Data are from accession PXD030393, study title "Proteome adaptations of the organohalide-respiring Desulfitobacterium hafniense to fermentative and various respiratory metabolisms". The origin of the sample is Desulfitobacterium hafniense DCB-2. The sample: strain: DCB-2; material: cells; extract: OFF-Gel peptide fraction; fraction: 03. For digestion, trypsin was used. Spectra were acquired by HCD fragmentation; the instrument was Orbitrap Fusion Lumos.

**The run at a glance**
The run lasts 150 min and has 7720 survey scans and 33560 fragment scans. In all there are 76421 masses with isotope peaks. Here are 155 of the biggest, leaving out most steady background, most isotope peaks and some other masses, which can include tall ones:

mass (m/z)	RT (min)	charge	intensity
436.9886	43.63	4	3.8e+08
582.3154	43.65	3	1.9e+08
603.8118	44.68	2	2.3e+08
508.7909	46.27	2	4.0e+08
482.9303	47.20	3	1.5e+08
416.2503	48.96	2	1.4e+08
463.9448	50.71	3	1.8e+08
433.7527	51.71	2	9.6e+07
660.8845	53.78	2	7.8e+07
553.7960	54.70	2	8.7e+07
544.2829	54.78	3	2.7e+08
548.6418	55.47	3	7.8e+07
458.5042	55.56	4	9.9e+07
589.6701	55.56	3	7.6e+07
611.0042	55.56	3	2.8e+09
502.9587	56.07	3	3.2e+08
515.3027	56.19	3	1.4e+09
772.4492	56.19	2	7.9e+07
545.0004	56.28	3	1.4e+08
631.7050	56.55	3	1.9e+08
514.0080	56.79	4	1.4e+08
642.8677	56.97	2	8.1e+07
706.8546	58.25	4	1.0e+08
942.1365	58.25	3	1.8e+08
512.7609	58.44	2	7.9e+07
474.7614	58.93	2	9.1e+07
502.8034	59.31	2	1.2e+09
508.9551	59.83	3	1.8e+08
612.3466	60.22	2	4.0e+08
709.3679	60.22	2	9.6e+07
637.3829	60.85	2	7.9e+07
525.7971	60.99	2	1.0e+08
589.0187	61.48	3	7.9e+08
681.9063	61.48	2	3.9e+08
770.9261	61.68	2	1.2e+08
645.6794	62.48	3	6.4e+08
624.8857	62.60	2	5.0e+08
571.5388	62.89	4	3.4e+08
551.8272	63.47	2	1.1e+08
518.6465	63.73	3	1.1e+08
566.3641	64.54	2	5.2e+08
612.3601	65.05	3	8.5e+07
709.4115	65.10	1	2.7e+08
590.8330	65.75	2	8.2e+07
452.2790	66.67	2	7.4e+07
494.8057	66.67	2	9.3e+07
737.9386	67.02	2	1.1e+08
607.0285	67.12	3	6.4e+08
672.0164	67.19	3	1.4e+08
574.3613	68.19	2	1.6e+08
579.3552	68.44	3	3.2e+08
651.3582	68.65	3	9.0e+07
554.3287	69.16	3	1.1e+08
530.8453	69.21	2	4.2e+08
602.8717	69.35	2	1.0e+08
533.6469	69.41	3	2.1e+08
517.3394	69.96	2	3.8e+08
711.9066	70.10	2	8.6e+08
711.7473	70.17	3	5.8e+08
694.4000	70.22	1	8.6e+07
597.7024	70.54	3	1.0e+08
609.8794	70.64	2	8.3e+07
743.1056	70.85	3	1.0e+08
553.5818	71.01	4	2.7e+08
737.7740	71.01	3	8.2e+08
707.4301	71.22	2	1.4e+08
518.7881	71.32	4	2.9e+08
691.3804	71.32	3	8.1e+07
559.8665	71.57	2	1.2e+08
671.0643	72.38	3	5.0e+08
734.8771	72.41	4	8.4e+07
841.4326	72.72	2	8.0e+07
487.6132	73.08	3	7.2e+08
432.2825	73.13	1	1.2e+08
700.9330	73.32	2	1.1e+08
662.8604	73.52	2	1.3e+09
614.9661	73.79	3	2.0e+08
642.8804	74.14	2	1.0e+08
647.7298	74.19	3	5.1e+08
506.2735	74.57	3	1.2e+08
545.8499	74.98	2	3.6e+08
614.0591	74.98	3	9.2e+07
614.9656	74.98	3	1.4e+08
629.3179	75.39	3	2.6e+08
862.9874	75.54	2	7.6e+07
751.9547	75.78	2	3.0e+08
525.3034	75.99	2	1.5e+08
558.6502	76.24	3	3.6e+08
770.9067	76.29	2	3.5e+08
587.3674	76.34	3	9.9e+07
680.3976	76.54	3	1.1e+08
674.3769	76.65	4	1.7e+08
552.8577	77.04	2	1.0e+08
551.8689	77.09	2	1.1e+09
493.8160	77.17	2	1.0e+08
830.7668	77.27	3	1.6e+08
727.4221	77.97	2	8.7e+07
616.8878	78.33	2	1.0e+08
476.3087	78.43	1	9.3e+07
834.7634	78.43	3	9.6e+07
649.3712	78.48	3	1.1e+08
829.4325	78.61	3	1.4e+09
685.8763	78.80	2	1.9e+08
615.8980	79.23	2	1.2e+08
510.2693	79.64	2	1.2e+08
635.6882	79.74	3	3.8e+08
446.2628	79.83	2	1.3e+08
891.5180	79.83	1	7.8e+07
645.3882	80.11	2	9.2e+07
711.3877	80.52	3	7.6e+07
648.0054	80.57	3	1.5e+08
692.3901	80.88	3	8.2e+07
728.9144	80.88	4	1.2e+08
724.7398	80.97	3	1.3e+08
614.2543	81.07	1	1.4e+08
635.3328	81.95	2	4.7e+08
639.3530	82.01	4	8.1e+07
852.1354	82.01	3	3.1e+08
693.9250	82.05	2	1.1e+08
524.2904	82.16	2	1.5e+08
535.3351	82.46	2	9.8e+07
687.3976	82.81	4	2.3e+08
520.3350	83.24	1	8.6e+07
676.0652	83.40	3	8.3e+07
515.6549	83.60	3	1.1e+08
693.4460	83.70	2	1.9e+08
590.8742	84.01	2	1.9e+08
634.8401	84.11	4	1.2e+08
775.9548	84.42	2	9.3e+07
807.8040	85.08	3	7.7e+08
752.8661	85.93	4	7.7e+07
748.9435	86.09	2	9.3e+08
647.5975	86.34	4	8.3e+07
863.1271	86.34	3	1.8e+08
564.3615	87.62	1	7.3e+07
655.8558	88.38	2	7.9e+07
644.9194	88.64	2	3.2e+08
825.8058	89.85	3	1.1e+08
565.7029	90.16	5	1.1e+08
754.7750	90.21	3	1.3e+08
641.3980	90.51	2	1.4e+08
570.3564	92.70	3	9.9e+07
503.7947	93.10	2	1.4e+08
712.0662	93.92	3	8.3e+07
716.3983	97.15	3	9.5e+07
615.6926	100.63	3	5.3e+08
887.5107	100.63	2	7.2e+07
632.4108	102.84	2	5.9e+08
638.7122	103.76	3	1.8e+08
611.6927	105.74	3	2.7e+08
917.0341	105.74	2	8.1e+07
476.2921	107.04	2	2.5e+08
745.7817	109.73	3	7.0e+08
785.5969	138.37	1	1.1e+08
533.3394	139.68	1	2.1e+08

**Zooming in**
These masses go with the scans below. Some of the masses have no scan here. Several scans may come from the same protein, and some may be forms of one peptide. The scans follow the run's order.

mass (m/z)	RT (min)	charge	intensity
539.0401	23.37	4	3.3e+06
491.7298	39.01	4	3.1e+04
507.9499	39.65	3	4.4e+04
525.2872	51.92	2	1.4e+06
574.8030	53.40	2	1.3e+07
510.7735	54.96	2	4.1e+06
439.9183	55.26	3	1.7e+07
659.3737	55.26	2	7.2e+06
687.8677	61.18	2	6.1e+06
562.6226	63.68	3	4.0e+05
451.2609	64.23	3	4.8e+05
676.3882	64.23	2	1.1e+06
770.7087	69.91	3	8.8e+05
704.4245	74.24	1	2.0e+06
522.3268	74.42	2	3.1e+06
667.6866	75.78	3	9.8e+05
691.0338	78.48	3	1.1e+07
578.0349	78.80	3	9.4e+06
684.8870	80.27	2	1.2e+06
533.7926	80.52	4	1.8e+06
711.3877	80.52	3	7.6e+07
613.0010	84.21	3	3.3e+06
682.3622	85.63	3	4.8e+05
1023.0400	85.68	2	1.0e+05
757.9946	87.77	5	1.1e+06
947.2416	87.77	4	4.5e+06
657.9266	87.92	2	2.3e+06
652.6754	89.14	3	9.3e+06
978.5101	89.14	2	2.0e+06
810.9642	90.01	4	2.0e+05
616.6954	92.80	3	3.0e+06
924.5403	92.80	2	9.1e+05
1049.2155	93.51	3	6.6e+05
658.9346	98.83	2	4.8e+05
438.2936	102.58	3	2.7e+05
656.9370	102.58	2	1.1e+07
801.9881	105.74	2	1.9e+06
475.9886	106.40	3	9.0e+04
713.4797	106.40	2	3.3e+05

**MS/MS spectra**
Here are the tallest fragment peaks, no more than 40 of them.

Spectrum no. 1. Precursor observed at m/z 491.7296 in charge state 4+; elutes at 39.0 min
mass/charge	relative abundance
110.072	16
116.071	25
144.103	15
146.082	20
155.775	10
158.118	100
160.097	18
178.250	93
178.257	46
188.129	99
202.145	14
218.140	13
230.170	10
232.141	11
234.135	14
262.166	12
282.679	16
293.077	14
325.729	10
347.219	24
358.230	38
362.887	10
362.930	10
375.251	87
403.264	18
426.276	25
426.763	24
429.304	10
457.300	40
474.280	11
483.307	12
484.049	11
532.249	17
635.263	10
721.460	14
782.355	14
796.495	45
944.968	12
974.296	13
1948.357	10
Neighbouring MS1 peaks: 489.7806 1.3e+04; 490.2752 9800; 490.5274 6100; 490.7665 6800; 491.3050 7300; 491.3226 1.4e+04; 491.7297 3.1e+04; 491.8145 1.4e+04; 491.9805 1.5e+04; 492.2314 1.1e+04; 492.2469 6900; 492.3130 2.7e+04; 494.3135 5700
Fragment matches: none
Candidate peptides: unknown

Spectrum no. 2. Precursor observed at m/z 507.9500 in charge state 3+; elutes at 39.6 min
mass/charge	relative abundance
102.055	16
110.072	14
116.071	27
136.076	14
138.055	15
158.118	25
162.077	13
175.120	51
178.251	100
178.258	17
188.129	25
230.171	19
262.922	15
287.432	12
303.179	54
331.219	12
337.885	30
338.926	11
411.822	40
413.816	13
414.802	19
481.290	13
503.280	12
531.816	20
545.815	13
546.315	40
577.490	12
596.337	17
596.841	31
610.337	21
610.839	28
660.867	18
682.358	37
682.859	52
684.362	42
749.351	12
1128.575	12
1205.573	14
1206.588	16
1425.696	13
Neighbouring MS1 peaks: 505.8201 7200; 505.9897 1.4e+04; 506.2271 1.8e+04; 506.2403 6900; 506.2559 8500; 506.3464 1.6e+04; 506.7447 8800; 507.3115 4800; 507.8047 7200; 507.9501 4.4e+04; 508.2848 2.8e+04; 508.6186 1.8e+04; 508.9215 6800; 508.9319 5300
Fragment matches: 175.120: y1 +R, 303.179: y2 +Q, 503.280: y6^2, 331.219: b1 +(tmt)-T, 481.290: b5^2, 545.815: b6^2 +E, 610.337: b7^2 +E, 102.055: imm(E), 230.171: cleaved tag, 610.839: b7^2 iso1
Candidate peptides:
1. (tmt)-TGESK(tmt)EEQR (confidence 90%)

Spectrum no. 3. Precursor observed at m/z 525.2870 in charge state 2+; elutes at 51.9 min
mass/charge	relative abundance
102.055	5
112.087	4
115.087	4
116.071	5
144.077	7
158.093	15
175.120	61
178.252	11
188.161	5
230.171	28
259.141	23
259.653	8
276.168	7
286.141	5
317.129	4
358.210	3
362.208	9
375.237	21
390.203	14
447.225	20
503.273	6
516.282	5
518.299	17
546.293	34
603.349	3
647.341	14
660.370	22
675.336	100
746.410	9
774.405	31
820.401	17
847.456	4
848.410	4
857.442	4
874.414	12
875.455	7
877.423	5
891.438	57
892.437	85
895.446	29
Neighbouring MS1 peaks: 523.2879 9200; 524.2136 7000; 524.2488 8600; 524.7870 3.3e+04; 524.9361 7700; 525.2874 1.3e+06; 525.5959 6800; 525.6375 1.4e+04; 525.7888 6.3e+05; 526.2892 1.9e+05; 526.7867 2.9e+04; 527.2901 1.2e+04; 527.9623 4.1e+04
Fragment matches: 175.120: y1 +R, 276.168: y2 +T, 375.237: y3 +V, 603.349: y5 +VE, 660.370: y6 +G, 390.203: b1 +(tmt)-C(cam), 447.225: b2 +G, 546.293: b3 +V, 675.336: b4 +E, 774.405: b5 +V, 875.455: b6 +T, 158.093: y1-NH3, 259.141: y2-NH3, 358.210: y3-NH3, 857.442: b6-H2O, 362.208: a1, 518.299: a3, 647.341: a4, 746.410: a5, 847.456: a6, 516.282: prec-H2O^2, 286.141: GVE internal, 102.055: imm(E), 112.087: imm(R-NH3), 230.171: cleaved tag
Candidate peptides:
1. (tmt)-C(cam)GVEVTR (confidence 99%)

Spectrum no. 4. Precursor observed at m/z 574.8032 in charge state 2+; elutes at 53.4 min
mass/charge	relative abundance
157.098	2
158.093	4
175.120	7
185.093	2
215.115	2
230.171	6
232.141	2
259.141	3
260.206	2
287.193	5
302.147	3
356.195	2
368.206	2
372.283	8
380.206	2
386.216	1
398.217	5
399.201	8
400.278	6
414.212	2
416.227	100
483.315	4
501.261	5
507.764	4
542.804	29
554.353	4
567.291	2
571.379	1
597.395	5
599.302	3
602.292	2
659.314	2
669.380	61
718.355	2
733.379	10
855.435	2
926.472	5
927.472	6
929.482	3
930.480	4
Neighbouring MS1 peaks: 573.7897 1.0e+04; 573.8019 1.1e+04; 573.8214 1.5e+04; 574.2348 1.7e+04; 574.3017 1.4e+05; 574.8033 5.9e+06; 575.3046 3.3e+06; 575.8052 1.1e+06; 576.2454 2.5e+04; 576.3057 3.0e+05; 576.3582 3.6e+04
Fragment matches: 175.120: y1 +R, 232.141: y2 +G, 416.227: y4 +PS, 602.292: y6 +AD, 287.193: b1 +(tmt)-G, 400.278: b2 +L, 733.379: b5 +M(ox)AD, 158.093: y1-NH3, 215.115: y2-NH3, 302.147: y3-NH3, 398.217: y4-H2O, 399.201: y4-NH3, 483.315: b3-CH4SO, 554.353: b4-CH4SO, 669.380: b5-CH4SO, 372.283: a2, 542.804: prec-CH4SO^2, 157.098: PS-CO internal, 185.093: PS internal, 230.171: cleaved tag
Candidate peptides:
1. (tmt)-GLM(ox)ADPSGR (confidence 99%)

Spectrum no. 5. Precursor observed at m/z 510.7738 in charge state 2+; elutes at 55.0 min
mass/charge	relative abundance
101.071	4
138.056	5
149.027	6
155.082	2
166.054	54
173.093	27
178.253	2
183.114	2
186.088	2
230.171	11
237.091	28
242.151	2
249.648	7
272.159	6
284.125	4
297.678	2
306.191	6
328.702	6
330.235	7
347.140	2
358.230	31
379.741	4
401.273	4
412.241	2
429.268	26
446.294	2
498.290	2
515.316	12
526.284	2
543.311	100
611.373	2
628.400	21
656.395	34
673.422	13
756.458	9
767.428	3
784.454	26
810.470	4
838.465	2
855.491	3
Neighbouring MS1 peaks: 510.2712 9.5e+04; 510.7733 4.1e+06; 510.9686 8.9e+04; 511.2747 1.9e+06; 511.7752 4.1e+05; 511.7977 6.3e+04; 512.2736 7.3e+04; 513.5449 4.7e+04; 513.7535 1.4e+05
Fragment matches: 166.054: y1 +M(ox), 237.091: y2 +A, 358.230: b1 +(tmt)-Q, 429.268: b2 +A, 543.311: b3 +N, 656.395: b4 +L, 784.454: b5 +Q, 855.491: b6 +A, 173.093: y2-CH4SO, 347.140: y3-H2O, 412.241: b2-NH3, 526.284: b3-NH3, 767.428: b5-NH3, 838.465: b6-NH3, 330.235: a1, 401.273: a2, 515.316: a3, 628.400: a4, 756.458: a5, 186.088: AN internal, 242.151: LQ internal, 101.071: imm(Q), 230.171: cleaved tag
Candidate peptides:
1. (tmt)-QANLQAM(ox) (confidence 99%)

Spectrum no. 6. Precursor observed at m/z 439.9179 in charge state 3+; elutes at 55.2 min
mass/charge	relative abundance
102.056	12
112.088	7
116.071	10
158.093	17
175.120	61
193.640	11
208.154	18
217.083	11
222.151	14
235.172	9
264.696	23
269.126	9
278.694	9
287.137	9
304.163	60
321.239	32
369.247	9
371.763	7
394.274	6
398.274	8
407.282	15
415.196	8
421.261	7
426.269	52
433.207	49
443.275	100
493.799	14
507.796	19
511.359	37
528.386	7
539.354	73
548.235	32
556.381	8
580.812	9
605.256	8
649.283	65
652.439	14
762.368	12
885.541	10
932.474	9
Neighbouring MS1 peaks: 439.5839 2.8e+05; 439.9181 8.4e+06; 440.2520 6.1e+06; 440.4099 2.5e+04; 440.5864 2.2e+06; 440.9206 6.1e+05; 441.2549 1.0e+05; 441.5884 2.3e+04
Fragment matches: 175.120: y1 +R, 304.163: y2 +E, 433.207: y3 +E, 548.235: y4 +D, 649.283: y5 +T, 762.368: y6 +I, 932.474: y8 +GL, 193.640: b1^2 +(tmt)-R, 222.151: b2^2 +G, 556.381: b3 +L, 278.694: b3^2, 885.541: b6 +ITD, 443.275: b6^2, 507.796: b7^2 +E, 158.093: y1-NH3, 287.137: y2-NH3, 415.196: y3-H2O, 426.269: b2-NH3, 539.354: b3-NH3, 652.439: b4-NH3, 528.386: a3, 217.083: TD internal, 102.056: imm(E), 112.088: imm(R-NH3)
Candidate peptides:
1. (tmt)-RGLITDEER (confidence 99%)

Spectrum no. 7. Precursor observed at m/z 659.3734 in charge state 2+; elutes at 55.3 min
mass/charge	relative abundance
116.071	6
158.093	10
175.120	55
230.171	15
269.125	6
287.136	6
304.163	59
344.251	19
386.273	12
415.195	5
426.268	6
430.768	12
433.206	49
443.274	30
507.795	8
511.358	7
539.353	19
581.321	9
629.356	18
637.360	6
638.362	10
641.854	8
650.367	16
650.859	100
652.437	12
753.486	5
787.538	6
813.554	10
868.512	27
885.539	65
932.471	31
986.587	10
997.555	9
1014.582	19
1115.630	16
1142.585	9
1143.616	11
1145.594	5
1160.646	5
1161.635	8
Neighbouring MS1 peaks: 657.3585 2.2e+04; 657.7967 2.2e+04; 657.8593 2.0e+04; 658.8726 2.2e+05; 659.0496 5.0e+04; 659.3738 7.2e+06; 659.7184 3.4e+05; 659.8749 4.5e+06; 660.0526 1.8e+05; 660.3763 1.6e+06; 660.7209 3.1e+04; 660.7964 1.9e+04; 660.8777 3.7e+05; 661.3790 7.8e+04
Same neutral mass as scan 6, in a different charge state and at about the same time. The peaks in common include scan 6's b6, b6^2, b7^2, y1, y2, y3 and y8.
Fragment matches: 175.120: y1 +R, 304.163: y2 +E, 433.206: y3 +E, 932.471: y8, 386.273: b1 +(tmt)-R, 885.539: b6, 443.274: b6^2, 1014.582: b7 +E, 507.795: b7^2, 1143.616: b8 +E, 158.093: y1-NH3, 287.136: y2-NH3, 415.195: y3-H2O, 426.268: b2-NH3, 539.353: b3-NH3, 652.437: b4-NH3, 753.486: b5-NH3, 868.512: b6-NH3, 997.555: b7-NH3, 986.587: a7, 1115.630: a8, 650.367: prec-H2O^2, 650.859: prec-NH3^2, 230.171: cleaved tag
Candidate peptides:
1. (tmt)-RGLITDEER (confidence 99%)

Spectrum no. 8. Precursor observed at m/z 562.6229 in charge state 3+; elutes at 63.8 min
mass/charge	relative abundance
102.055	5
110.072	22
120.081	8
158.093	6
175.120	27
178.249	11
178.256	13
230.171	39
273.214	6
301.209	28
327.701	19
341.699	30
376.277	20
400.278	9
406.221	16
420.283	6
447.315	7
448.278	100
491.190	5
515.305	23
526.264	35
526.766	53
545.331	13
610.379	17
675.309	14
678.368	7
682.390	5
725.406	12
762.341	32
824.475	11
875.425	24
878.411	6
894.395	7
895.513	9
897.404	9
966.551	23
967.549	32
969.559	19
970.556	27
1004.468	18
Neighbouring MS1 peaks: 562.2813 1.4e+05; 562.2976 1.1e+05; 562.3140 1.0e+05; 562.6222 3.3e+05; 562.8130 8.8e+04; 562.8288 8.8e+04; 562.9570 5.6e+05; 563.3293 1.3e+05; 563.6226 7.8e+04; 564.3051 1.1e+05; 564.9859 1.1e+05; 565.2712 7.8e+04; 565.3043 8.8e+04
Fragment matches: 175.120: y1 +R, 675.309: y6, 762.341: y7 +S, 875.425: y8 +L, 1004.468: y9 +E, 301.209: b1 +(tmt)-A, 448.278: b2 +F, 545.331: b3 +P, 682.390: b4 +H, 341.699: b4^2, 406.221: b5^2 +E, 158.093: y1-NH3, 273.214: a1, 420.283: a2, 102.055: imm(E), 110.072: imm(H), 120.081: imm(F), 230.171: cleaved tag
Candidate peptides:
1. (tmt)-AFPHELSGGEQQ(deam)R (confidence 60%)
2. (tmt)-AFPHELSGGEQ(deam)QR (confidence 35%)

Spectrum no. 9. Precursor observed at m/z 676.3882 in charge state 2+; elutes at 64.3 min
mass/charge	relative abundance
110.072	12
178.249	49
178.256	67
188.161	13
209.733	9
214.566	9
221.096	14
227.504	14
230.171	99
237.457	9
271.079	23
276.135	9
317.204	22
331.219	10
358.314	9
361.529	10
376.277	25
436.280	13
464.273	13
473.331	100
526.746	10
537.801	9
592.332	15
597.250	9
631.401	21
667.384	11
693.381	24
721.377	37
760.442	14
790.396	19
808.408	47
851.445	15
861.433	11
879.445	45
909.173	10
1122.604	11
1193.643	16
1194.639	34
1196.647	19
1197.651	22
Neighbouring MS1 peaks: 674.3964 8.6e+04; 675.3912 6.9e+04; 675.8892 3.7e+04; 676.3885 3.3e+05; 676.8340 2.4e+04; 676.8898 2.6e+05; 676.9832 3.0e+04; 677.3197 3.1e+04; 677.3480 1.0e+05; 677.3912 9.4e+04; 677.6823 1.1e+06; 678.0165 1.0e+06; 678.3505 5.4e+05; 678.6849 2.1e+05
Fragment matches: 376.277: y1 +K(tmt), 473.331: y2 +P, 631.401: y4 +SA, 760.442: y5 +E, 317.204: b1 +(tmt)-S, 464.273: b2 +F, 592.332: b3 +Q, 721.377: b4 +E, 808.408: b5 +S, 879.445: b6 +A, 790.396: b5-H2O, 861.433: b6-H2O, 436.280: a2, 693.381: a4, 851.445: a6, 667.384: prec-H2O^2, 276.135: FQ internal, 230.171: cleaved tag
Candidate peptides:
1. (tmt)-SFQESAPK(tmt) (confidence 99%)

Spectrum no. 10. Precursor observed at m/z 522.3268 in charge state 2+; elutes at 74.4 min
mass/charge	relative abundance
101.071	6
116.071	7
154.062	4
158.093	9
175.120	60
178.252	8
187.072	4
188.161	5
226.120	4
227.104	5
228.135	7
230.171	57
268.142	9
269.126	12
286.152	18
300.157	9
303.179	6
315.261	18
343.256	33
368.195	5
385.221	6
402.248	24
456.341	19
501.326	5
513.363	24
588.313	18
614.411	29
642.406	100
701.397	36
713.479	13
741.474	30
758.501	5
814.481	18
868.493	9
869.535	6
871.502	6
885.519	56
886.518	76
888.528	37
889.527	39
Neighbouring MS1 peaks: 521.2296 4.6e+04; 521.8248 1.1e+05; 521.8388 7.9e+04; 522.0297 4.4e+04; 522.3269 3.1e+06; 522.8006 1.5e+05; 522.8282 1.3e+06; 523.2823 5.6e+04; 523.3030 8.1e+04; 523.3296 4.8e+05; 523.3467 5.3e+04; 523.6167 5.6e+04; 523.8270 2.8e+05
Fragment matches: 175.120: y1 +R, 303.179: y2 +Q, 402.248: y3 +V, 588.313: y5 +GE, 701.397: y6 +L, 343.256: b1 +(tmt)-L, 456.341: b2 +L, 513.363: b3 +G, 642.406: b4 +E, 741.474: b5 +V, 869.535: b6 +Q, 158.093: y1-NH3, 286.152: y2-NH3, 385.221: y3-NH3, 315.261: a1, 614.411: a4, 713.479: a5, 187.072: GE internal, 228.135: VQ internal, 300.157: LGE internal, 101.071: imm(Q), 230.171: cleaved tag
Candidate peptides:
1. (tmt)-LLGEVQR (confidence 99%)

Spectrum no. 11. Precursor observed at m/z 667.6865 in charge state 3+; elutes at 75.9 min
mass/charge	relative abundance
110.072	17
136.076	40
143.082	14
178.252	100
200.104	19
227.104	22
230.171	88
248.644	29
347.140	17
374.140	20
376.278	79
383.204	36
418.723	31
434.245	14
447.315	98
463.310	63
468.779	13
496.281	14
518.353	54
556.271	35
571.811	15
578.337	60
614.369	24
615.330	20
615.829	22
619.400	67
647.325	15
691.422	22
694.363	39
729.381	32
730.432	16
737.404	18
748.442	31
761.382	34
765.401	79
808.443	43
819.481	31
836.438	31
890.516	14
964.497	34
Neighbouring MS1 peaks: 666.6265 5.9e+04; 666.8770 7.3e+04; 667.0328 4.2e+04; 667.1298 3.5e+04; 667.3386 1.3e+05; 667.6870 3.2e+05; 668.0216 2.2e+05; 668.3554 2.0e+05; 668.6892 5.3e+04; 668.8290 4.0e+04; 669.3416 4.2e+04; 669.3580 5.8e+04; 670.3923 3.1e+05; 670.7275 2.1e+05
Fragment matches: 376.278: y1 +K(tmt), 447.315: y2 +A, 518.353: y3 +A, 619.400: y4 +T, 748.442: y5 +E, 819.481: y6 +A, 890.516: y7 +A, 694.363: b4, 765.401: b5 +A, 836.438: b6 +A, 964.497: b7 +Q, 730.432: y5-H2O, 737.404: a5, 808.443: a6, 143.082: AA internal, 200.104: AQ internal, 347.140: AQM(ox) internal, 136.076: imm(Y), 230.171: cleaved tag
Candidate peptides:
1. (tmt)-STP(ox)YAAQM(ox)AAETAAK(tmt) (confidence 35%)

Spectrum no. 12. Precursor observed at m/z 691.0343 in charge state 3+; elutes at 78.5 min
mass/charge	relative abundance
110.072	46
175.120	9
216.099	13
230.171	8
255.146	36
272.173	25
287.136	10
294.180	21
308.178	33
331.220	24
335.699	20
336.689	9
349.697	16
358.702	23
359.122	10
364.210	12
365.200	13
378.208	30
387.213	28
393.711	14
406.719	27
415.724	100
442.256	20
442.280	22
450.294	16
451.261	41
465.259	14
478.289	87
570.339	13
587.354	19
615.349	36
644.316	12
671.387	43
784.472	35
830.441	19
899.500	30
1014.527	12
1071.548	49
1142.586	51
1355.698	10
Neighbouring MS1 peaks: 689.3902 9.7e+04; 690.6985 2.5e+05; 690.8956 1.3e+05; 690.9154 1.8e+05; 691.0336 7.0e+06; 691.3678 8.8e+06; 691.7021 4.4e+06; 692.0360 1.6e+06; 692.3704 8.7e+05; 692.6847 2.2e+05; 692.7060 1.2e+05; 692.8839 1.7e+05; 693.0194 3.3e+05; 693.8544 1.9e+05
Fragment matches: 175.120: y1 +R, 272.173: y2 +P, 442.280: y4 +GL, 570.339: y5 +Q, 671.387: y6 +T, 784.472: y7 +I, 899.500: y8 +D, 1014.527: y9 +D, 1071.548: y10 +G, 1142.586: y11 +A, 1355.698: y14 +GGV, 331.220: b1 +(tmt)-T, 478.289: b2 +F, 615.349: b3 +H, 308.178: b3^2, 358.702: b4^2 +T, 387.213: b5^2 +G, 830.441: b6 +G, 415.724: b6^2, 465.259: b7^2 +V, 644.316: b11^2, 255.146: y2-NH3, 349.697: b4-H2O^2, 378.208: b5-H2O^2, 406.719: b6-H2O^2, 450.294: a2, 587.354: a3, 216.099: TGG internal, 287.136: TQG internal, 359.122: AGDD internal, 110.072: imm(H), 230.171: cleaved tag
Candidate peptides:
1. (tmt)-TFHTGGVAGDDITQGLPR (confidence 99%)

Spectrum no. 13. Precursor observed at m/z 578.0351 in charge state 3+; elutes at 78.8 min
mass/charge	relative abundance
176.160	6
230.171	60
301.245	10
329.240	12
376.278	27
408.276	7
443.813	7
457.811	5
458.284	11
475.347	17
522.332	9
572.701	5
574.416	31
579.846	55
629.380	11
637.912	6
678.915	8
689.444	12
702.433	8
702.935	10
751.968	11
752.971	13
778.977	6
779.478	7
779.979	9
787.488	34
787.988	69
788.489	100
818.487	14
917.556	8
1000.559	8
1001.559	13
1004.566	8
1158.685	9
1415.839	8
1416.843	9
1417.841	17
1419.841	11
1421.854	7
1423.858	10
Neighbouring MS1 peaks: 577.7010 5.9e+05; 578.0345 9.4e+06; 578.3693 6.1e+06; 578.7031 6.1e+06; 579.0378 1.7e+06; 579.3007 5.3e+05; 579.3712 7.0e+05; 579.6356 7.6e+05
Fragment matches: 376.278: y1 +K(tmt), 475.347: y2 +V, 574.416: y3 +V, 689.444: y4 +D, 818.487: y5 +E, 917.556: y6 +V, 637.912: y7^2 +K(tmt), 702.433: y8^2 +E, 329.240: b1 +(tmt)-V, 458.284: b2 +E, 408.276: b3^2 +K(tmt), 457.811: b4^2 +V, 522.332: b5^2 +E, 1158.685: b6 +D, 579.846: b6^2, 629.380: b7^2 +V, 678.915: b8^2 +V, 301.245: a1, 230.171: cleaved tag, 702.935: y8^2 iso1
Candidate peptides:
1. (tmt)-VEK(tmt)VEDVVK(tmt) (confidence 99%)

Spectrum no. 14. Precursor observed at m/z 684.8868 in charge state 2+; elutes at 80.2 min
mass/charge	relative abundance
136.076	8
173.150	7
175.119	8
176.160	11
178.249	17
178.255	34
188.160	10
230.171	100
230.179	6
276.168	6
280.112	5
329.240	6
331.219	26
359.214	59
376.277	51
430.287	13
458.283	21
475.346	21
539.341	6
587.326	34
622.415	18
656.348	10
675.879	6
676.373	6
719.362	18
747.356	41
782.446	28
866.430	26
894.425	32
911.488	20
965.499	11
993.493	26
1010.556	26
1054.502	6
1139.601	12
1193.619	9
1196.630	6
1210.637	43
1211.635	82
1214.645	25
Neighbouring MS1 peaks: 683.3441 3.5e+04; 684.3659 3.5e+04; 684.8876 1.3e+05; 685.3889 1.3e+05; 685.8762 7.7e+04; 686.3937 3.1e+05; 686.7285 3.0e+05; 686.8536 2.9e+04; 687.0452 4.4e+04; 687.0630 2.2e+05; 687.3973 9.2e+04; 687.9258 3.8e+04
Fragment matches: 376.277: y1 +K(tmt), 475.346: y2 +V, 622.415: y3 +F, 782.446: y4 +C(cam), 911.488: y5 +E, 1010.556: y6 +V, 359.214: b1 +(tmt)-E, 458.283: b2 +V, 587.326: b3 +E, 747.356: b4 +C(cam), 894.425: b5 +F, 993.493: b6 +V, 331.219: a1, 430.287: a2, 719.362: a4, 866.430: a5, 965.499: a6, 675.879: prec-H2O^2, 676.373: prec-NH3^2, 230.171: cleaved tag
Candidate peptides:
1. (tmt)-EVEC(cam)FVK(tmt) (confidence 99%)

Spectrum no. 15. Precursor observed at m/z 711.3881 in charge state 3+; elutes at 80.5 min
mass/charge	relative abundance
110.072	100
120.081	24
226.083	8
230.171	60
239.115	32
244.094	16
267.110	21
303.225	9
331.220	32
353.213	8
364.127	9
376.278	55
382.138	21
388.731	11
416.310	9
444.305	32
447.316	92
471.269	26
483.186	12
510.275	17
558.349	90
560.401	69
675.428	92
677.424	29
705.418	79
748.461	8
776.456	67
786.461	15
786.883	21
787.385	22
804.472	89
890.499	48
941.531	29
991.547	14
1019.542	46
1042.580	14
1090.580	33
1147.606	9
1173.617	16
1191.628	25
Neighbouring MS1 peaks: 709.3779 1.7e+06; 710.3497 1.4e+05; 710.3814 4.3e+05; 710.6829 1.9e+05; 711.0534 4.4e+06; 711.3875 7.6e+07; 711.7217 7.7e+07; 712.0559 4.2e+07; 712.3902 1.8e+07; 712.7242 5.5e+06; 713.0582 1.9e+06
Fragment matches: 376.278: y1 +K(tmt), 447.316: y2 +A, 560.401: y3 +I, 675.428: y4 +D, 804.472: y5 +E, 941.531: y6 +H, 471.269: y6^2, 1042.580: y7 +T, 331.220: b1 +(tmt)-T, 444.305: b2 +I, 558.349: b3 +N, 705.418: b4 +F, 776.456: b5 +A, 890.499: b6 +N, 1019.542: b7 +E, 1090.580: b8 +A, 1191.628: b9 +T, 786.883: b12^2 +HED, 786.461: y5-H2O, 1173.617: b9-H2O, 303.225: a1, 416.310: a2, 677.424: a4, 748.461: a5, 991.547: a7, 226.083: NE-H2O internal, 239.115: TH internal, 244.094: NE internal, 267.110: HE internal, 364.127: HED-H2O internal, 382.138: HED internal, 483.186: THED internal, 110.072: imm(H), 120.081: imm(F), 230.171: cleaved tag, 787.385: b12^2 iso1
Candidate peptides:
1. (tmt)-TINFANEATHEDIAK(tmt) (confidence 99%)

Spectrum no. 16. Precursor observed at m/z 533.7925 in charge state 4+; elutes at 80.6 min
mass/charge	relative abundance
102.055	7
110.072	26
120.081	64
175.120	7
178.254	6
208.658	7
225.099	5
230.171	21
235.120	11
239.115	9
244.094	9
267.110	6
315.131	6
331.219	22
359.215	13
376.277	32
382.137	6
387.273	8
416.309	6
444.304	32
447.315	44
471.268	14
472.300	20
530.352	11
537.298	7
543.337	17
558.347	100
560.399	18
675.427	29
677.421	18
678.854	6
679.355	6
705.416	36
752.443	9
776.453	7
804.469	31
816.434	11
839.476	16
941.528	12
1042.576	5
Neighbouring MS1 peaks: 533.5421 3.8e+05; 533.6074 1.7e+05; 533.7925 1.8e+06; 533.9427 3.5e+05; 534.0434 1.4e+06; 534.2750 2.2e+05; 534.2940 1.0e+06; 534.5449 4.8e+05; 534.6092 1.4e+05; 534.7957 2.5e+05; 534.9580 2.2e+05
The same neutral mass as scan 15, at another charge and at about the same time. The peaks in common include that scan's y1, y2, y3, y4, y5, y6, y6^2 and y7.
Fragment matches: 376.277: y1 +K(tmt), 447.315: y2 +A, 560.399: y3 +I, 675.427: y4 +D, 804.469: y5 +E, 941.528: y6 +H, 471.268: y6^2, 1042.576: y7 +T, 678.854: y10^2 +NEA, 331.219: b1 +(tmt)-T, 444.304: b2 +I, 558.347: b3 +N, 705.416: b4 +F, 776.453: b5 +A, 416.309: a2, 530.352: a3, 677.421: a4, 239.115: TH internal, 244.094: NE internal, 267.110: HE internal, 315.131: ANE internal, 382.137: HED internal, 102.055: imm(E), 110.072: imm(H), 120.081: imm(F), 230.171: cleaved tag, 679.355: y10^2 iso1
Candidate peptides:
1. (tmt)-TINFANEATHEDIAK(tmt) (confidence 99%)

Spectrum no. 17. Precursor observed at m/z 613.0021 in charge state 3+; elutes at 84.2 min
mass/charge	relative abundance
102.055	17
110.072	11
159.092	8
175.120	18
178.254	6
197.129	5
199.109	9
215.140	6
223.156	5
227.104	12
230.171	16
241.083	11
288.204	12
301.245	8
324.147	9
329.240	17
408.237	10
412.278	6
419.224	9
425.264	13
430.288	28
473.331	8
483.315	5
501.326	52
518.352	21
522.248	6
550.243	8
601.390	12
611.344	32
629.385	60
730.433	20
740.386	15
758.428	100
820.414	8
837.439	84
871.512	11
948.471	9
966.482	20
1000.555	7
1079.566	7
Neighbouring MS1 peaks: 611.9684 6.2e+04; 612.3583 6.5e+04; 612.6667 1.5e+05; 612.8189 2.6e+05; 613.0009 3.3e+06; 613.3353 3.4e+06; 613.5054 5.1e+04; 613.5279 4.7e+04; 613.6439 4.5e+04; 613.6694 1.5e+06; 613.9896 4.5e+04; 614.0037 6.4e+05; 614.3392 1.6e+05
Fragment matches: 175.120: y1 +R, 288.204: y2 +I, 425.264: y3 +H, 611.344: y4 +W, 740.386: y5 +E, 837.439: y6 +P, 419.224: y6^2, 966.482: y7 +E, 1079.566: y8 +I, 329.240: b1 +(tmt)-V, 430.288: b2 +T, 501.326: b3 +A, 629.385: b4 +Q, 758.428: b5 +E, 871.512: b6 +I, 1000.555: b7 +E, 408.237: y3-NH3, 820.414: y6-NH3, 948.471: y7-H2O, 412.278: b2-H2O, 483.315: b3-H2O, 301.245: a1, 473.331: a3, 601.390: a4, 730.433: a5, 199.109: EP-CO internal, 227.104: EP internal, 324.147: WH internal, 550.243: PEWH internal, 102.055: imm(E), 110.072: imm(H), 159.092: imm(W), 230.171: cleaved tag
Candidate peptides:
1. (tmt)-VTAQEIEPEWHIR (confidence 99%)

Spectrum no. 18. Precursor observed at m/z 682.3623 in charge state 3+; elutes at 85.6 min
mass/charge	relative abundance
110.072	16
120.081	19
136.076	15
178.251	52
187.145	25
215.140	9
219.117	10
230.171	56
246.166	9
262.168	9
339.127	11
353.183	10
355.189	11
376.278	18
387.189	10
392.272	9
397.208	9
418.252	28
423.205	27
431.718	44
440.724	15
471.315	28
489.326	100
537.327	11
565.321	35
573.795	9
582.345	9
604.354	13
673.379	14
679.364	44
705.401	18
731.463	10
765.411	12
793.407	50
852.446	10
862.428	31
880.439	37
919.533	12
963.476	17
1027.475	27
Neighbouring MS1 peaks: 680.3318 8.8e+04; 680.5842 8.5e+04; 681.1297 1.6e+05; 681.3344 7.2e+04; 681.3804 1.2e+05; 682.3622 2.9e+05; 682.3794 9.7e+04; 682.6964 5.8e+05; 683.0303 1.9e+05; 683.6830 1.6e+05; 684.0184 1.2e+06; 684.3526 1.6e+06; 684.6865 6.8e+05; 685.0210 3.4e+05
Fragment matches: 376.278: y1 +K(tmt), 489.326: y2 +P(ox), 604.354: y3 +D, 705.401: y4 +T, 919.533: y6 +TI, 418.252: b2 +(tmt)-ST, 565.321: b3 +F, 679.364: b4 +N, 793.407: b5 +N, 880.439: b6 +S, 1027.475: b7 +M(ox), 471.315: y2-H2O, 862.428: b6-H2O, 963.476: b7-CH4SO, 537.327: a3, 765.411: a5, 852.446: a6, 187.145: TI-CO internal, 215.140: TI internal, 120.081: imm(F), 230.171: cleaved tag
Candidate peptides:
1. (tmt)-STFNNSM(ox)VTITDP(ox)K(tmt) (confidence 90%)

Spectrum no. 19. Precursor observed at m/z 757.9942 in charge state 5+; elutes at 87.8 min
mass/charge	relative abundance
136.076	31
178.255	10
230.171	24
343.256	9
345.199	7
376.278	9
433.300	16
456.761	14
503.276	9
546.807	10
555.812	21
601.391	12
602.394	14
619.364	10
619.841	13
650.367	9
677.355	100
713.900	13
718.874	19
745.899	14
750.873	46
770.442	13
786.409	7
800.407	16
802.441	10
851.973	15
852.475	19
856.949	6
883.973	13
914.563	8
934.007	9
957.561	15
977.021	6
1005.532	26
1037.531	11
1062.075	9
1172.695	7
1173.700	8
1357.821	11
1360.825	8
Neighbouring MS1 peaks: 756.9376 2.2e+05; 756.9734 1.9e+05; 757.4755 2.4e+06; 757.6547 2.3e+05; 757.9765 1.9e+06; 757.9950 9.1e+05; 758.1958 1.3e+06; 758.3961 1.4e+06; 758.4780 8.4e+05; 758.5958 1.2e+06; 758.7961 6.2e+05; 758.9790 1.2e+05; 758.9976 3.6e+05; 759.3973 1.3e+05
Fragment matches: 376.278: y1 +K(tmt), 433.300: y2 +G, 619.364: y4 +GE, 957.561: y8, 745.899: y12^2, 802.441: y13^2 +L, 883.973: y14^2 +Y, 1037.531: y17^2 +GSY, 345.199: b1 +(tmt)-D, 456.761: b7^2, 555.812: b9^2 +PT, 619.841: b10^2 +Q, 677.355: b11^2 +D, 750.873: b12^2 +M(ox), 800.407: b13^2 +V, 856.949: b14^2 +L, 713.900: y12-CH4SO^2, 770.442: y13-CH4SO^2, 851.973: y14-CH4SO^2, 1005.532: y17-CH4SO^2, 546.807: b9-H2O^2, 136.076: imm(Y), 230.171: cleaved tag, 852.475: y14-CH4SO^2 iso1
Candidate peptides:
1. (tmt)-DGRPVASPTQDM(ox)VLGSYYLTM(ox)ERPGALGEGK(tmt) (confidence 99%)

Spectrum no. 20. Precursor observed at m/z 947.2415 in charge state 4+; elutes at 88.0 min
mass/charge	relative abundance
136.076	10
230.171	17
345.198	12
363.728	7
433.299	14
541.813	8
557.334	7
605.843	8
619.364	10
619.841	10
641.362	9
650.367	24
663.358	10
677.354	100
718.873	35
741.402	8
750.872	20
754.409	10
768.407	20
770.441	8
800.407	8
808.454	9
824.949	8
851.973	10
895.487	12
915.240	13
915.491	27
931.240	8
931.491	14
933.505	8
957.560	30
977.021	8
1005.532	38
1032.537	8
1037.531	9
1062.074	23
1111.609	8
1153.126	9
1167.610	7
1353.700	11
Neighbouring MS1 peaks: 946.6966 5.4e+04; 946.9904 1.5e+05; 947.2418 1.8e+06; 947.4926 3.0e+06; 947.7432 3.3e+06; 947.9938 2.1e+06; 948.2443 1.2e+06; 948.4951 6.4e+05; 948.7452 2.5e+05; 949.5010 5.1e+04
The same neutral mass as scan 19, at another charge and at about the same time. The peaks in common include scan 19's b10^2, b11^2, b12^2, b13^2, y2, y4, y8 and y17^2.
Fragment matches: 433.299: y2 +GK(tmt), 619.364: y4 +GE, 957.560: y8, 557.334: y9^2 +R, 1037.531: y17^2, 345.198: b1 +(tmt)-D, 619.841: b10^2, 1353.700: b11 +D, 677.354: b11^2, 750.872: b12^2 +M(ox), 800.407: b13^2 +V, 1005.532: y17-CH4SO^2, 808.454: b6-NH3, 895.487: b7-NH3, 931.240: prec-CH4SO^4, 136.076: imm(Y), 230.171: cleaved tag, 931.491: prec-CH4SO^4 iso1
Candidate peptides:
1. (tmt)-DGRPVASPTQDM(ox)VLGSYYLTM(ox)ERPGALGEGK(tmt) (confidence 90%)

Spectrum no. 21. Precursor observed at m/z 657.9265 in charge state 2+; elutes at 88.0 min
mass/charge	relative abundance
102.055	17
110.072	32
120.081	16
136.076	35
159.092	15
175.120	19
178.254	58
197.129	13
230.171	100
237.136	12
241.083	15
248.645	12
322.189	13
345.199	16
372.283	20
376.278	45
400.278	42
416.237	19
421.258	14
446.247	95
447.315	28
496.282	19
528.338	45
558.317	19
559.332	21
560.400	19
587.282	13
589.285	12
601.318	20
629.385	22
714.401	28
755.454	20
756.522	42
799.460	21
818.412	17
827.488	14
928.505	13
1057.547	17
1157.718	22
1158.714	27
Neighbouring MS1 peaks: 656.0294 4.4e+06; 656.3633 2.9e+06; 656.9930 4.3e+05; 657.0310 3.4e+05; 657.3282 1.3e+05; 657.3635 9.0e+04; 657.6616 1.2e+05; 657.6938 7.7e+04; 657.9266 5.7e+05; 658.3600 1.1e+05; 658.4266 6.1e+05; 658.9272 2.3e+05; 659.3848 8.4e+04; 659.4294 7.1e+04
Fragment matches: 376.278: y1 +K(tmt), 447.315: y2 +A, 560.400: y3 +I, 756.522: y5 +PV, 446.247: b2 +(tmt)-TD, 559.332: b3 +L, 755.454: b5 +PV, 230.171: cleaved tag
Candidate peptides:
1. (tmt)-TDLPVIAK(tmt) (confidence 99%)

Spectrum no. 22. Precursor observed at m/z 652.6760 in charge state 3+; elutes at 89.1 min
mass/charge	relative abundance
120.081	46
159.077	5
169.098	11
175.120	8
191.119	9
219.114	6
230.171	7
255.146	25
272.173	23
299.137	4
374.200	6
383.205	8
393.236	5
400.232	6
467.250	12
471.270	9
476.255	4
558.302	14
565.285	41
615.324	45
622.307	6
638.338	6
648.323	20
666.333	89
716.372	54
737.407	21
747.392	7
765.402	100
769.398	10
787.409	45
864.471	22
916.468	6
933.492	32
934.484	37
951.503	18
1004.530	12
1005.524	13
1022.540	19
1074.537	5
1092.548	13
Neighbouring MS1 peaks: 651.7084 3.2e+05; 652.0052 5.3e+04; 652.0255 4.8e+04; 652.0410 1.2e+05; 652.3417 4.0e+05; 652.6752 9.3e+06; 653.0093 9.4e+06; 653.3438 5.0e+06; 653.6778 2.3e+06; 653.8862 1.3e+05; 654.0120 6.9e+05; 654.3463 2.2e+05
Fragment matches: 175.120: y1 +R, 272.173: y2 +P, 400.232: y3 +Q, 471.270: y4 +A, 558.302: y5 +S, 615.324: y6 +G, 716.372: y7 +T, 787.409: y8 +A, 934.484: y9 +F, 1005.524: y10 +A, 1092.548: y11 +S, 393.236: b1 +(tmt)-Y, 565.285: b3 +GD, 666.333: b4 +T, 765.402: b5 +V, 864.471: b6 +V, 951.503: b7 +S, 1022.540: b8 +A, 255.146: y2-NH3, 383.205: y3-NH3, 769.398: y8-H2O, 916.468: y9-H2O, 1074.537: y11-H2O, 648.323: b4-H2O, 747.392: b5-H2O, 933.492: b7-H2O, 1004.530: b8-H2O, 638.338: a4, 737.407: a5, 159.077: SA internal, 191.119: AF-CO internal, 219.114: AF internal, 120.081: imm(F), 230.171: cleaved tag
Candidate peptides:
1. (tmt)-YGDTVVSAFATGSAQPR (confidence 99%)

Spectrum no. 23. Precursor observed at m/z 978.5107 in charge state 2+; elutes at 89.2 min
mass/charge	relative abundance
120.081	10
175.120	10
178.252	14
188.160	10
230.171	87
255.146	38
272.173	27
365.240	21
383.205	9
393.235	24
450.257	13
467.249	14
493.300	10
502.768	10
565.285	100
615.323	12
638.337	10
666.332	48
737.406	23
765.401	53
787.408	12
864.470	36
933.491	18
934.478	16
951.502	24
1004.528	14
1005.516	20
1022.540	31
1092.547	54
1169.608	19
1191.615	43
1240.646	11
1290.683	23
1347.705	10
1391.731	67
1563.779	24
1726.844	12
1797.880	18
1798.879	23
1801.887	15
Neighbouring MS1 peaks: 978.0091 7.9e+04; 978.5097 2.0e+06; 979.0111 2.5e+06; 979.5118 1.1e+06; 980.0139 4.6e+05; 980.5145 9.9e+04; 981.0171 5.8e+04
The same neutral mass as scan 22, in a different charge state and at about the same time. Recurring here: scan 22's b8, y1, y2, y6, y8, y9, y10 and y11.
Fragment matches: 175.120: y1 +R, 272.173: y2 +P, 615.323: y6, 787.408: y8 +AT, 934.478: y9 +F, 1005.516: y10 +A, 1092.547: y11 +S, 1191.615: y12 +V, 1290.683: y13 +V, 1391.731: y14 +T, 1563.779: y16 +GD, 393.235: b1 +(tmt)-Y, 450.257: b2 +G, 565.285: b3 +D, 666.332: b4 +T, 765.401: b5 +V, 864.470: b6 +V, 951.502: b7 +S, 1022.540: b8 +A, 1169.608: b9 +F, 1240.646: b10 +A, 255.146: y2-NH3, 383.205: y3-NH3, 933.491: b7-H2O, 1004.528: b8-H2O, 365.240: a1, 638.337: a4, 737.406: a5, 120.081: imm(F), 230.171: cleaved tag
Candidate peptides:
1. (tmt)-YGDTVVSAFATGSAQPR (confidence 99%)

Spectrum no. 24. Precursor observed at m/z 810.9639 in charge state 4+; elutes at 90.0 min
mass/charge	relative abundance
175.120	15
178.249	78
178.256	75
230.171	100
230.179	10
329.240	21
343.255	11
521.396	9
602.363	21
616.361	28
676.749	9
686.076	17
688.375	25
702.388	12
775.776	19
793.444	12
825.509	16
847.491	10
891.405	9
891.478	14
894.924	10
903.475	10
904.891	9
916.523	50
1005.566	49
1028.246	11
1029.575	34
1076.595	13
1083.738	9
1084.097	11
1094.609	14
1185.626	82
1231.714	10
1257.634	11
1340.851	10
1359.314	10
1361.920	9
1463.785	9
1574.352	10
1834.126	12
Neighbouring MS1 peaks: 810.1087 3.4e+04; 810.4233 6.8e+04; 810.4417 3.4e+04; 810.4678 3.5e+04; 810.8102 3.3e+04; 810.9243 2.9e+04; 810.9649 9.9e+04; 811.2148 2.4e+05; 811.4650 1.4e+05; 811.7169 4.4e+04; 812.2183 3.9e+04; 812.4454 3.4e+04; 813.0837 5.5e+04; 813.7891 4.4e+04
Fragment matches: 175.120: y1 +R, 702.388: y6, 916.523: y8 +TI, 1185.626: y11 +PGD, 1005.566: y17^2, 329.240: b1 +(tmt)-V, 688.375: b4 +TQ(deam)E, 1231.714: b6 +WK(tmt), 616.361: b6^2, 793.444: b10^2, 686.076: b12^3 +LK(tmt), 775.776: b15^3 +PGD, 825.509: PAGELK(tmt) internal, 230.171: cleaved tag
Candidate peptides:
1. (tmt)-VTQ(deam)EWK(tmt)PAGELK(tmt)PGDTIVLSNNR (confidence 85%)

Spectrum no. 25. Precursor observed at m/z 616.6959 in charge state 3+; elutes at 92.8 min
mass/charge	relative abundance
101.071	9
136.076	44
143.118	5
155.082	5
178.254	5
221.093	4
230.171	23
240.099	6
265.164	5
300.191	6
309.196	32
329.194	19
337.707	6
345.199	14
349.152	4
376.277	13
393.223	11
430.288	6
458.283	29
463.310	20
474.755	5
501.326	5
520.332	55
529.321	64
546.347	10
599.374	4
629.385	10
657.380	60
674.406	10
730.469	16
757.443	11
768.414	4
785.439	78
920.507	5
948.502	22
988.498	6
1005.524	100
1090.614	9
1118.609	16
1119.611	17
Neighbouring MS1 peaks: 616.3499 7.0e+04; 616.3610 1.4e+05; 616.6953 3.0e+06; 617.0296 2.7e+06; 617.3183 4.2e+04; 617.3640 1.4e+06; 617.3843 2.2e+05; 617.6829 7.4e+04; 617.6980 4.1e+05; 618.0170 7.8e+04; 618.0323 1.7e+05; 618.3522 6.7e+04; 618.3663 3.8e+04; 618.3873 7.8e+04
Fragment matches: 376.277: y1 +K(tmt), 463.310: y2 +S, 520.332: y3 +G, 309.196: y4^2 +P, 730.469: y5 +L, 345.199: b1 +(tmt)-D, 458.283: b2 +L, 529.321: b3 +A, 657.380: b4 +Q, 785.439: b5 +Q, 948.502: b6 +Y, 1005.524: b7 +G, 1118.609: b8 +I, 599.374: y4-H2O, 300.191: y4-H2O^2, 768.414: b5-NH3, 988.498: b7-NH3, 430.288: a2, 501.326: a3, 629.385: a4, 757.443: a5, 920.507: a6, 1090.614: a8, 155.082: PG internal, 221.093: YG internal, 349.152: QYG internal, 101.071: imm(Q), 136.076: imm(Y), 230.171: cleaved tag, 1119.611: b8 iso1
Candidate peptides:
1. (tmt)-DLAQQYGILPGSK(tmt) (confidence 99%)

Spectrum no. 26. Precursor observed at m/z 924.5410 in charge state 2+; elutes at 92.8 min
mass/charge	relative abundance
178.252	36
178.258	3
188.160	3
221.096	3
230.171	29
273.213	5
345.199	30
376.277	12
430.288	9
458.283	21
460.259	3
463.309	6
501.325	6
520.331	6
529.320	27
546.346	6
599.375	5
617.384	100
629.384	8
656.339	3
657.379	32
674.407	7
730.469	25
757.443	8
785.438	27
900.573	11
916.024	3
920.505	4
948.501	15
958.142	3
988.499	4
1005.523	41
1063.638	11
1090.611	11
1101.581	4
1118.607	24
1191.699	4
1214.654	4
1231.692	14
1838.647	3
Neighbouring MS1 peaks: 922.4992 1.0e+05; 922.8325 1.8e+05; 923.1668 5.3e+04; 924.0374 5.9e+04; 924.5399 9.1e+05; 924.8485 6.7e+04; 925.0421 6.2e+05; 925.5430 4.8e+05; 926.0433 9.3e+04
The same neutral mass as scan 25, in a different charge state and at about the same time. The peaks in common include that scan's b5, b6, b7, b8, y1, y2, y3 and y5.
Fragment matches: 376.277: y1 +K(tmt), 463.309: y2 +S, 520.331: y3 +G, 617.384: y4 +P, 730.469: y5 +L, 900.573: y7 +GI, 1063.638: y8 +Y, 1191.699: y9 +Q, 345.199: b1 +(tmt)-D, 458.283: b2 +L, 529.320: b3 +A, 657.379: b4 +Q, 785.438: b5 +Q, 948.501: b6 +Y, 1005.523: b7 +G, 1118.607: b8 +I, 1231.692: b9 +L, 599.375: y4-H2O, 988.499: b7-NH3, 1101.581: b8-NH3, 430.288: a2, 501.325: a3, 629.384: a4, 757.443: a5, 920.505: a6, 1090.611: a8, 916.024: prec-NH3^2, 230.171: cleaved tag
Candidate peptides:
1. (tmt)-DLAQQYGILPGSK(tmt) (confidence 99%)

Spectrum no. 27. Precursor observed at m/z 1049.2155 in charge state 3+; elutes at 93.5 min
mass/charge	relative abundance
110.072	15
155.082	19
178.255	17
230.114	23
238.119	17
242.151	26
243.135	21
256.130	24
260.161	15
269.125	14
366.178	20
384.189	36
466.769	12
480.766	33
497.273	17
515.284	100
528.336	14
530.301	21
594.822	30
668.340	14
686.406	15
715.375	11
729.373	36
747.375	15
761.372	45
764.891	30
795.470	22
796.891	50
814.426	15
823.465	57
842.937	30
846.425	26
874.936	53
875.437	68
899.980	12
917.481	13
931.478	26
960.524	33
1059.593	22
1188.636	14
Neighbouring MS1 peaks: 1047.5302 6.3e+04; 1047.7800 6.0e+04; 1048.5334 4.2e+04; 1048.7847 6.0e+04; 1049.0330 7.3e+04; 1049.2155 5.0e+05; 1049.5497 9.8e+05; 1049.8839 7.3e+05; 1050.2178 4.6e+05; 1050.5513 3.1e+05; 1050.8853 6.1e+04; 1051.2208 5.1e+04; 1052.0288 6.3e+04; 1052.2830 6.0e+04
Fragment matches: 260.161: y2 +QL, 515.284: y5 +PGT, 814.426: y8 +IGE, 528.336: b3 +(tmt)-NLA, 686.406: b5 +TG, 823.465: b6 +H, 960.524: b7 +H, 480.766: b7^2, 1059.593: b8 +V, 530.301: b8^2, 1188.636: b9 +E, 594.822: b9^2, 668.340: b10^2 +M(ox), 761.372: b12^2 +GE, 796.891: b13^2 +A, 846.425: b14^2 +V, 874.936: b15^2 +G, 931.478: b16^2 +I, 242.151: y2-H2O, 243.135: y2-NH3, 497.273: y5-H2O, 795.470: a6, 155.082: PG internal, 230.114: TQ internal, 238.119: PGT-H2O internal, 256.130: PGT internal, 366.178: HVE internal, 384.189: PGTQ internal, 110.072: imm(H), 875.437: b15^2 iso1
Candidate peptides:
1. (tmt)-NLATGHHVEM(ox)GEAVGIIAAQSIGEPGTQL (confidence 99%)

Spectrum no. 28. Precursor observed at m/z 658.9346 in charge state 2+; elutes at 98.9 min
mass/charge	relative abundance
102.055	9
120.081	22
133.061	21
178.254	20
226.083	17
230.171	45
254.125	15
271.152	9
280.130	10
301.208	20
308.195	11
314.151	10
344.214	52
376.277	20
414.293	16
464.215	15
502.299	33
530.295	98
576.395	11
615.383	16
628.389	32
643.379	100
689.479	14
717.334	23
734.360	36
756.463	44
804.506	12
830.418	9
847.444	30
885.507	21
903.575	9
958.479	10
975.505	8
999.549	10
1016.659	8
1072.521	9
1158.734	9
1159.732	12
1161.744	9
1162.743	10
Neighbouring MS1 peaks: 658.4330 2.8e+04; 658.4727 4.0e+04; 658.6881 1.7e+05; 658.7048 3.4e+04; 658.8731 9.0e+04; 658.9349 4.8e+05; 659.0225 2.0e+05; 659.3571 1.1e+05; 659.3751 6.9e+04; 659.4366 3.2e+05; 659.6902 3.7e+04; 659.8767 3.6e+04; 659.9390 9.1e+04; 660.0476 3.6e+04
Fragment matches: 376.277: y1 +K(tmt), 576.395: y3 +SL, 689.479: y4 +I, 804.506: y5 +D, 903.575: y6 +V, 1016.659: y7 +L, 301.208: b1 +(tmt)-A, 414.293: b2 +L, 628.389: b4 +VD, 230.171: cleaved tag
Candidate peptides:
1. (tmt)-ALVDISLK(tmt) (confidence 99%)

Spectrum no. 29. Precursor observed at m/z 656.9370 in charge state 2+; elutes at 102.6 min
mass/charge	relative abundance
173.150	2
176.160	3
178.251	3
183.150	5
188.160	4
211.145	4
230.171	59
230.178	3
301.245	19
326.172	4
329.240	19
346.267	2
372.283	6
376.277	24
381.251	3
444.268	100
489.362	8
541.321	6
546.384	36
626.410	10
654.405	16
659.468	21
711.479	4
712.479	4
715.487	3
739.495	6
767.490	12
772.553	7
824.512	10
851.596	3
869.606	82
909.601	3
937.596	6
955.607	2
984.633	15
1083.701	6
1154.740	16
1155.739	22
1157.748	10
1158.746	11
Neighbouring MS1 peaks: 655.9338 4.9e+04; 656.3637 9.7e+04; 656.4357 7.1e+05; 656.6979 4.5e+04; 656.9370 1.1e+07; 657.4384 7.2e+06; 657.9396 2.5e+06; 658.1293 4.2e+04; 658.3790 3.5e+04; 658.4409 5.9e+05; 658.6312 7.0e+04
Fragment matches: 376.277: y1 +K(tmt), 489.362: y2 +L, 546.384: y3 +G, 659.468: y4 +L, 772.553: y5 +L, 869.606: y6 +P, 984.633: y7 +D, 329.240: b1 +(tmt)-V, 444.268: b2 +D, 541.321: b3 +P, 654.405: b4 +L, 767.490: b5 +L, 824.512: b6 +G, 937.596: b7 +L, 301.245: a1, 626.410: a4, 739.495: a5, 909.601: a7, 183.150: PL-CO internal, 211.145: PL internal, 326.172: DPL internal, 381.251: PLLG internal, 230.171: cleaved tag
Candidate peptides:
1. (tmt)-VDPLLGLK(tmt) (confidence 99%)

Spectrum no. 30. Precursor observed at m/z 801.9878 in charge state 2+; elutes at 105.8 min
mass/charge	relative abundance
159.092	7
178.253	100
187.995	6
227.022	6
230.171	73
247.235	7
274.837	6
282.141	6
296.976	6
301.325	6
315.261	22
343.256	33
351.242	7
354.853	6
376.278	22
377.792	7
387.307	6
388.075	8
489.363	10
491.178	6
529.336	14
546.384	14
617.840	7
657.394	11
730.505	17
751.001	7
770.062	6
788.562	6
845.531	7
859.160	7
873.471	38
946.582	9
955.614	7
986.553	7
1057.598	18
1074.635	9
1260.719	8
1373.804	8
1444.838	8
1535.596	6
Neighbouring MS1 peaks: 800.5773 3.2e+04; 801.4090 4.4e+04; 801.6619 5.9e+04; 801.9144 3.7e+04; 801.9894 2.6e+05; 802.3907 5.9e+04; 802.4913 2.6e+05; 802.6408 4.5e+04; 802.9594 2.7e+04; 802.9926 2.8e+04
Fragment matches: 376.278: y1 +K(tmt), 489.363: y2 +L, 546.384: y3 +G, 730.505: y5 +LA, 845.531: y6 +D, 946.582: y7 +T, 1074.635: y8 +Q, 1260.719: y9 +W, 343.256: b1 +(tmt)-L, 529.336: b2 +W, 657.394: b3 +Q, 873.471: b5 +TD, 986.553: b6 +L, 1057.598: b7 +A, 315.261: a1, 159.092: imm(W), 230.171: cleaved tag
Candidate peptides:
1. (tmt)-LWQTDLAGLK(tmt) (confidence 99%)

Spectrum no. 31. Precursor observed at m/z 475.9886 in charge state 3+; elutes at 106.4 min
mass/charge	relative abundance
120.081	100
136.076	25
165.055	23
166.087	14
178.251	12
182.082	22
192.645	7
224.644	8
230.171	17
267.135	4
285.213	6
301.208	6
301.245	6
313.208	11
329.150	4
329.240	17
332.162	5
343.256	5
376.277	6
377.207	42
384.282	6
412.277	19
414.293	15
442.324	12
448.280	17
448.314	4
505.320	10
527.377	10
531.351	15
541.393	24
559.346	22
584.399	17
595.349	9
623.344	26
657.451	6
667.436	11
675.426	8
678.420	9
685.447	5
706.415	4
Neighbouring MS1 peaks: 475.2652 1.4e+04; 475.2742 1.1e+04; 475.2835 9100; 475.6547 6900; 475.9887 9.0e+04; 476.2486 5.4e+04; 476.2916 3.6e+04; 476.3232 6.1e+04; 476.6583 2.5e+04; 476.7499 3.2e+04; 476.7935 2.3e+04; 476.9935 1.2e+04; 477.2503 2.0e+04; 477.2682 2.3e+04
Fragment matches: 376.277: y1 +K(tmt), 505.320: y2 +E, 675.426: y4 +GL, 343.256: b1 +(tmt)-L, 442.324: b2 +V, 541.393: b3 +V, 230.171: cleaved tag
Candidate peptides:
1. (tmt)-LVVPIGLEK(tmt) (confidence 90%)

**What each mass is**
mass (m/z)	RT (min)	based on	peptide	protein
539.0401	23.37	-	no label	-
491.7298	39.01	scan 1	no label	-
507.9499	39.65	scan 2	(tmt)-TGESK(tmt)EEQR	Uncharacterized protein (B8FXC8)
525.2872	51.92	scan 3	(tmt)-C(cam)GVEVTR	rpoC
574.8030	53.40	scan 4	(tmt)-GLM(ox)ADPSGR	rpoC
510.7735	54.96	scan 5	(tmt)-QANLQAM(ox)	rpoC
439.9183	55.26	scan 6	(tmt)-RGLITDEER	rpoC
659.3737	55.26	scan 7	(tmt)-RGLITDEER	rpoC
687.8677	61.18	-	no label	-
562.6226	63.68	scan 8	(tmt)-AFPHELSGGEQQ(deam)R (site uncertain)	ftsE
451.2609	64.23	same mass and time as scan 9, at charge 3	(tmt)-SFQESAPK(tmt)	Ribonucleoside-diphosphate reductase (B8G0R6)
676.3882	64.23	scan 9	(tmt)-SFQESAPK(tmt)	Ribonucleoside-diphosphate reductase (B8G0R6)
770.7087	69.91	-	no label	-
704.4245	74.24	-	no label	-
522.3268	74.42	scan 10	(tmt)-LLGEVQR	rpoC
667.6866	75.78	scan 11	(tmt)-STP(ox)YAAQM(ox)AAETAAK(tmt) (only a guess)	rpsK, if the peptide is right
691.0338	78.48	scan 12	(tmt)-TFHTGGVAGDDITQGLPR	rpoC
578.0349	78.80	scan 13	(tmt)-VEK(tmt)VEDVVK(tmt)	pnp
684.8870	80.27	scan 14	(tmt)-EVEC(cam)FVK(tmt)	rpsK
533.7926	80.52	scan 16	(tmt)-TINFANEATHEDIAK(tmt)	Ribonucleoside-diphosphate reductase (B8G0R6)
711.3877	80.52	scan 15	(tmt)-TINFANEATHEDIAK(tmt)	Ribonucleoside-diphosphate reductase (B8G0R6)
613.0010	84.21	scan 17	(tmt)-VTAQEIEPEWHIR	Ribonucleoside-diphosphate reductase (B8G0R6)
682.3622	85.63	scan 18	(tmt)-STFNNSM(ox)VTITDP(ox)K(tmt)	rpsK
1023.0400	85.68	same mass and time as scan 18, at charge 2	(tmt)-STFNNSM(ox)VTITDP(ox)K(tmt)	rpsK
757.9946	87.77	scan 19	(tmt)-DGRPVASPTQDM(ox)VLGSYYLTM(ox)ERPGALGEGK(tmt)	rpoC
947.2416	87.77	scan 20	(tmt)-DGRPVASPTQDM(ox)VLGSYYLTM(ox)ERPGALGEGK(tmt)	rpoC
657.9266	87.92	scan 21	(tmt)-TDLPVIAK(tmt)	pyrD
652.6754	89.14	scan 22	(tmt)-YGDTVVSAFATGSAQPR	pnp
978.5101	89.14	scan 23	(tmt)-YGDTVVSAFATGSAQPR	pnp
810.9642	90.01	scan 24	(tmt)-VTQ(deam)EWK(tmt)PAGELK(tmt)PGDTIVLSNNR	Ribonucleoside-diphosphate reductase (B8G0R6)
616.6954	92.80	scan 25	(tmt)-DLAQQYGILPGSK(tmt)	Ribonucleoside-diphosphate reductase (B8G0R6)
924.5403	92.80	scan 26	(tmt)-DLAQQYGILPGSK(tmt)	Ribonucleoside-diphosphate reductase (B8G0R6)
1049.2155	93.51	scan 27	(tmt)-NLATGHHVEM(ox)GEAVGIIAAQSIGEPGTQL	rpoC
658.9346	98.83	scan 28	(tmt)-ALVDISLK(tmt)	ftsE
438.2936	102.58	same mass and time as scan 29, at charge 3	(tmt)-VDPLLGLK(tmt)	rpoC
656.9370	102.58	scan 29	(tmt)-VDPLLGLK(tmt)	rpoC
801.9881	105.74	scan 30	(tmt)-LWQTDLAGLK(tmt)	Ribonucleoside-diphosphate reductase (B8G0R6)
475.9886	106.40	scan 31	(tmt)-LVVPIGLEK(tmt)	Uncharacterized protein (B8FXC8)
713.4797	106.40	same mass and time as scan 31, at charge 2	(tmt)-LVVPIGLEK(tmt)	Uncharacterized protein (B8FXC8)

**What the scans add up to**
- Scans 2 and 31: 2 peptides of Uncharacterized protein (Dhaf_2823, B8FXC8). These scans cover residues 71-79 and 149-157 of its 250 residues.
- Scans 3, 4, 5, 6, 7, 10, 12, 19, 20, 27 and 29: 9 peptides of DNA-directed RNA polymerase subunit beta' (rpoC, Q250N9). These scans cover residues 84-90, 490-520, 536-542, 651-659, 711-719, 867-895, 899-916, 1007-1013 and 1115-1122 of its 1161 residues.
- Scans 8 and 28: 2 peptides of Cell division ATP-binding protein FtsE (ftsE, B8FYY5). These scans cover residues 17-24 and 133-145 of its 228 residues.
- Scans 9, 15, 16, 17, 24, 25, 26 and 30: 6 peptides of Ribonucleoside-diphosphate reductase (Dhaf_0267, B8G0R6). These scans cover residues 2-9, 362-384, 467-479, 519-528, 875-887 and 903-917 of its 1153 residues.
- Scans 13, 22 and 23: 2 peptides of Polyribonucleotide nucleotidyltransferase (pnp, B8FR00). These scans cover residues 36-52 and 670-678 of its 723 residues.
- Scans 14 and 18: 2 peptides of Small ribosomal subunit protein uS11 (rpsK, B8G1Z2). These scans cover residues 25-38 and 81-87 of its 129 residues. Scan 11 may belong here too.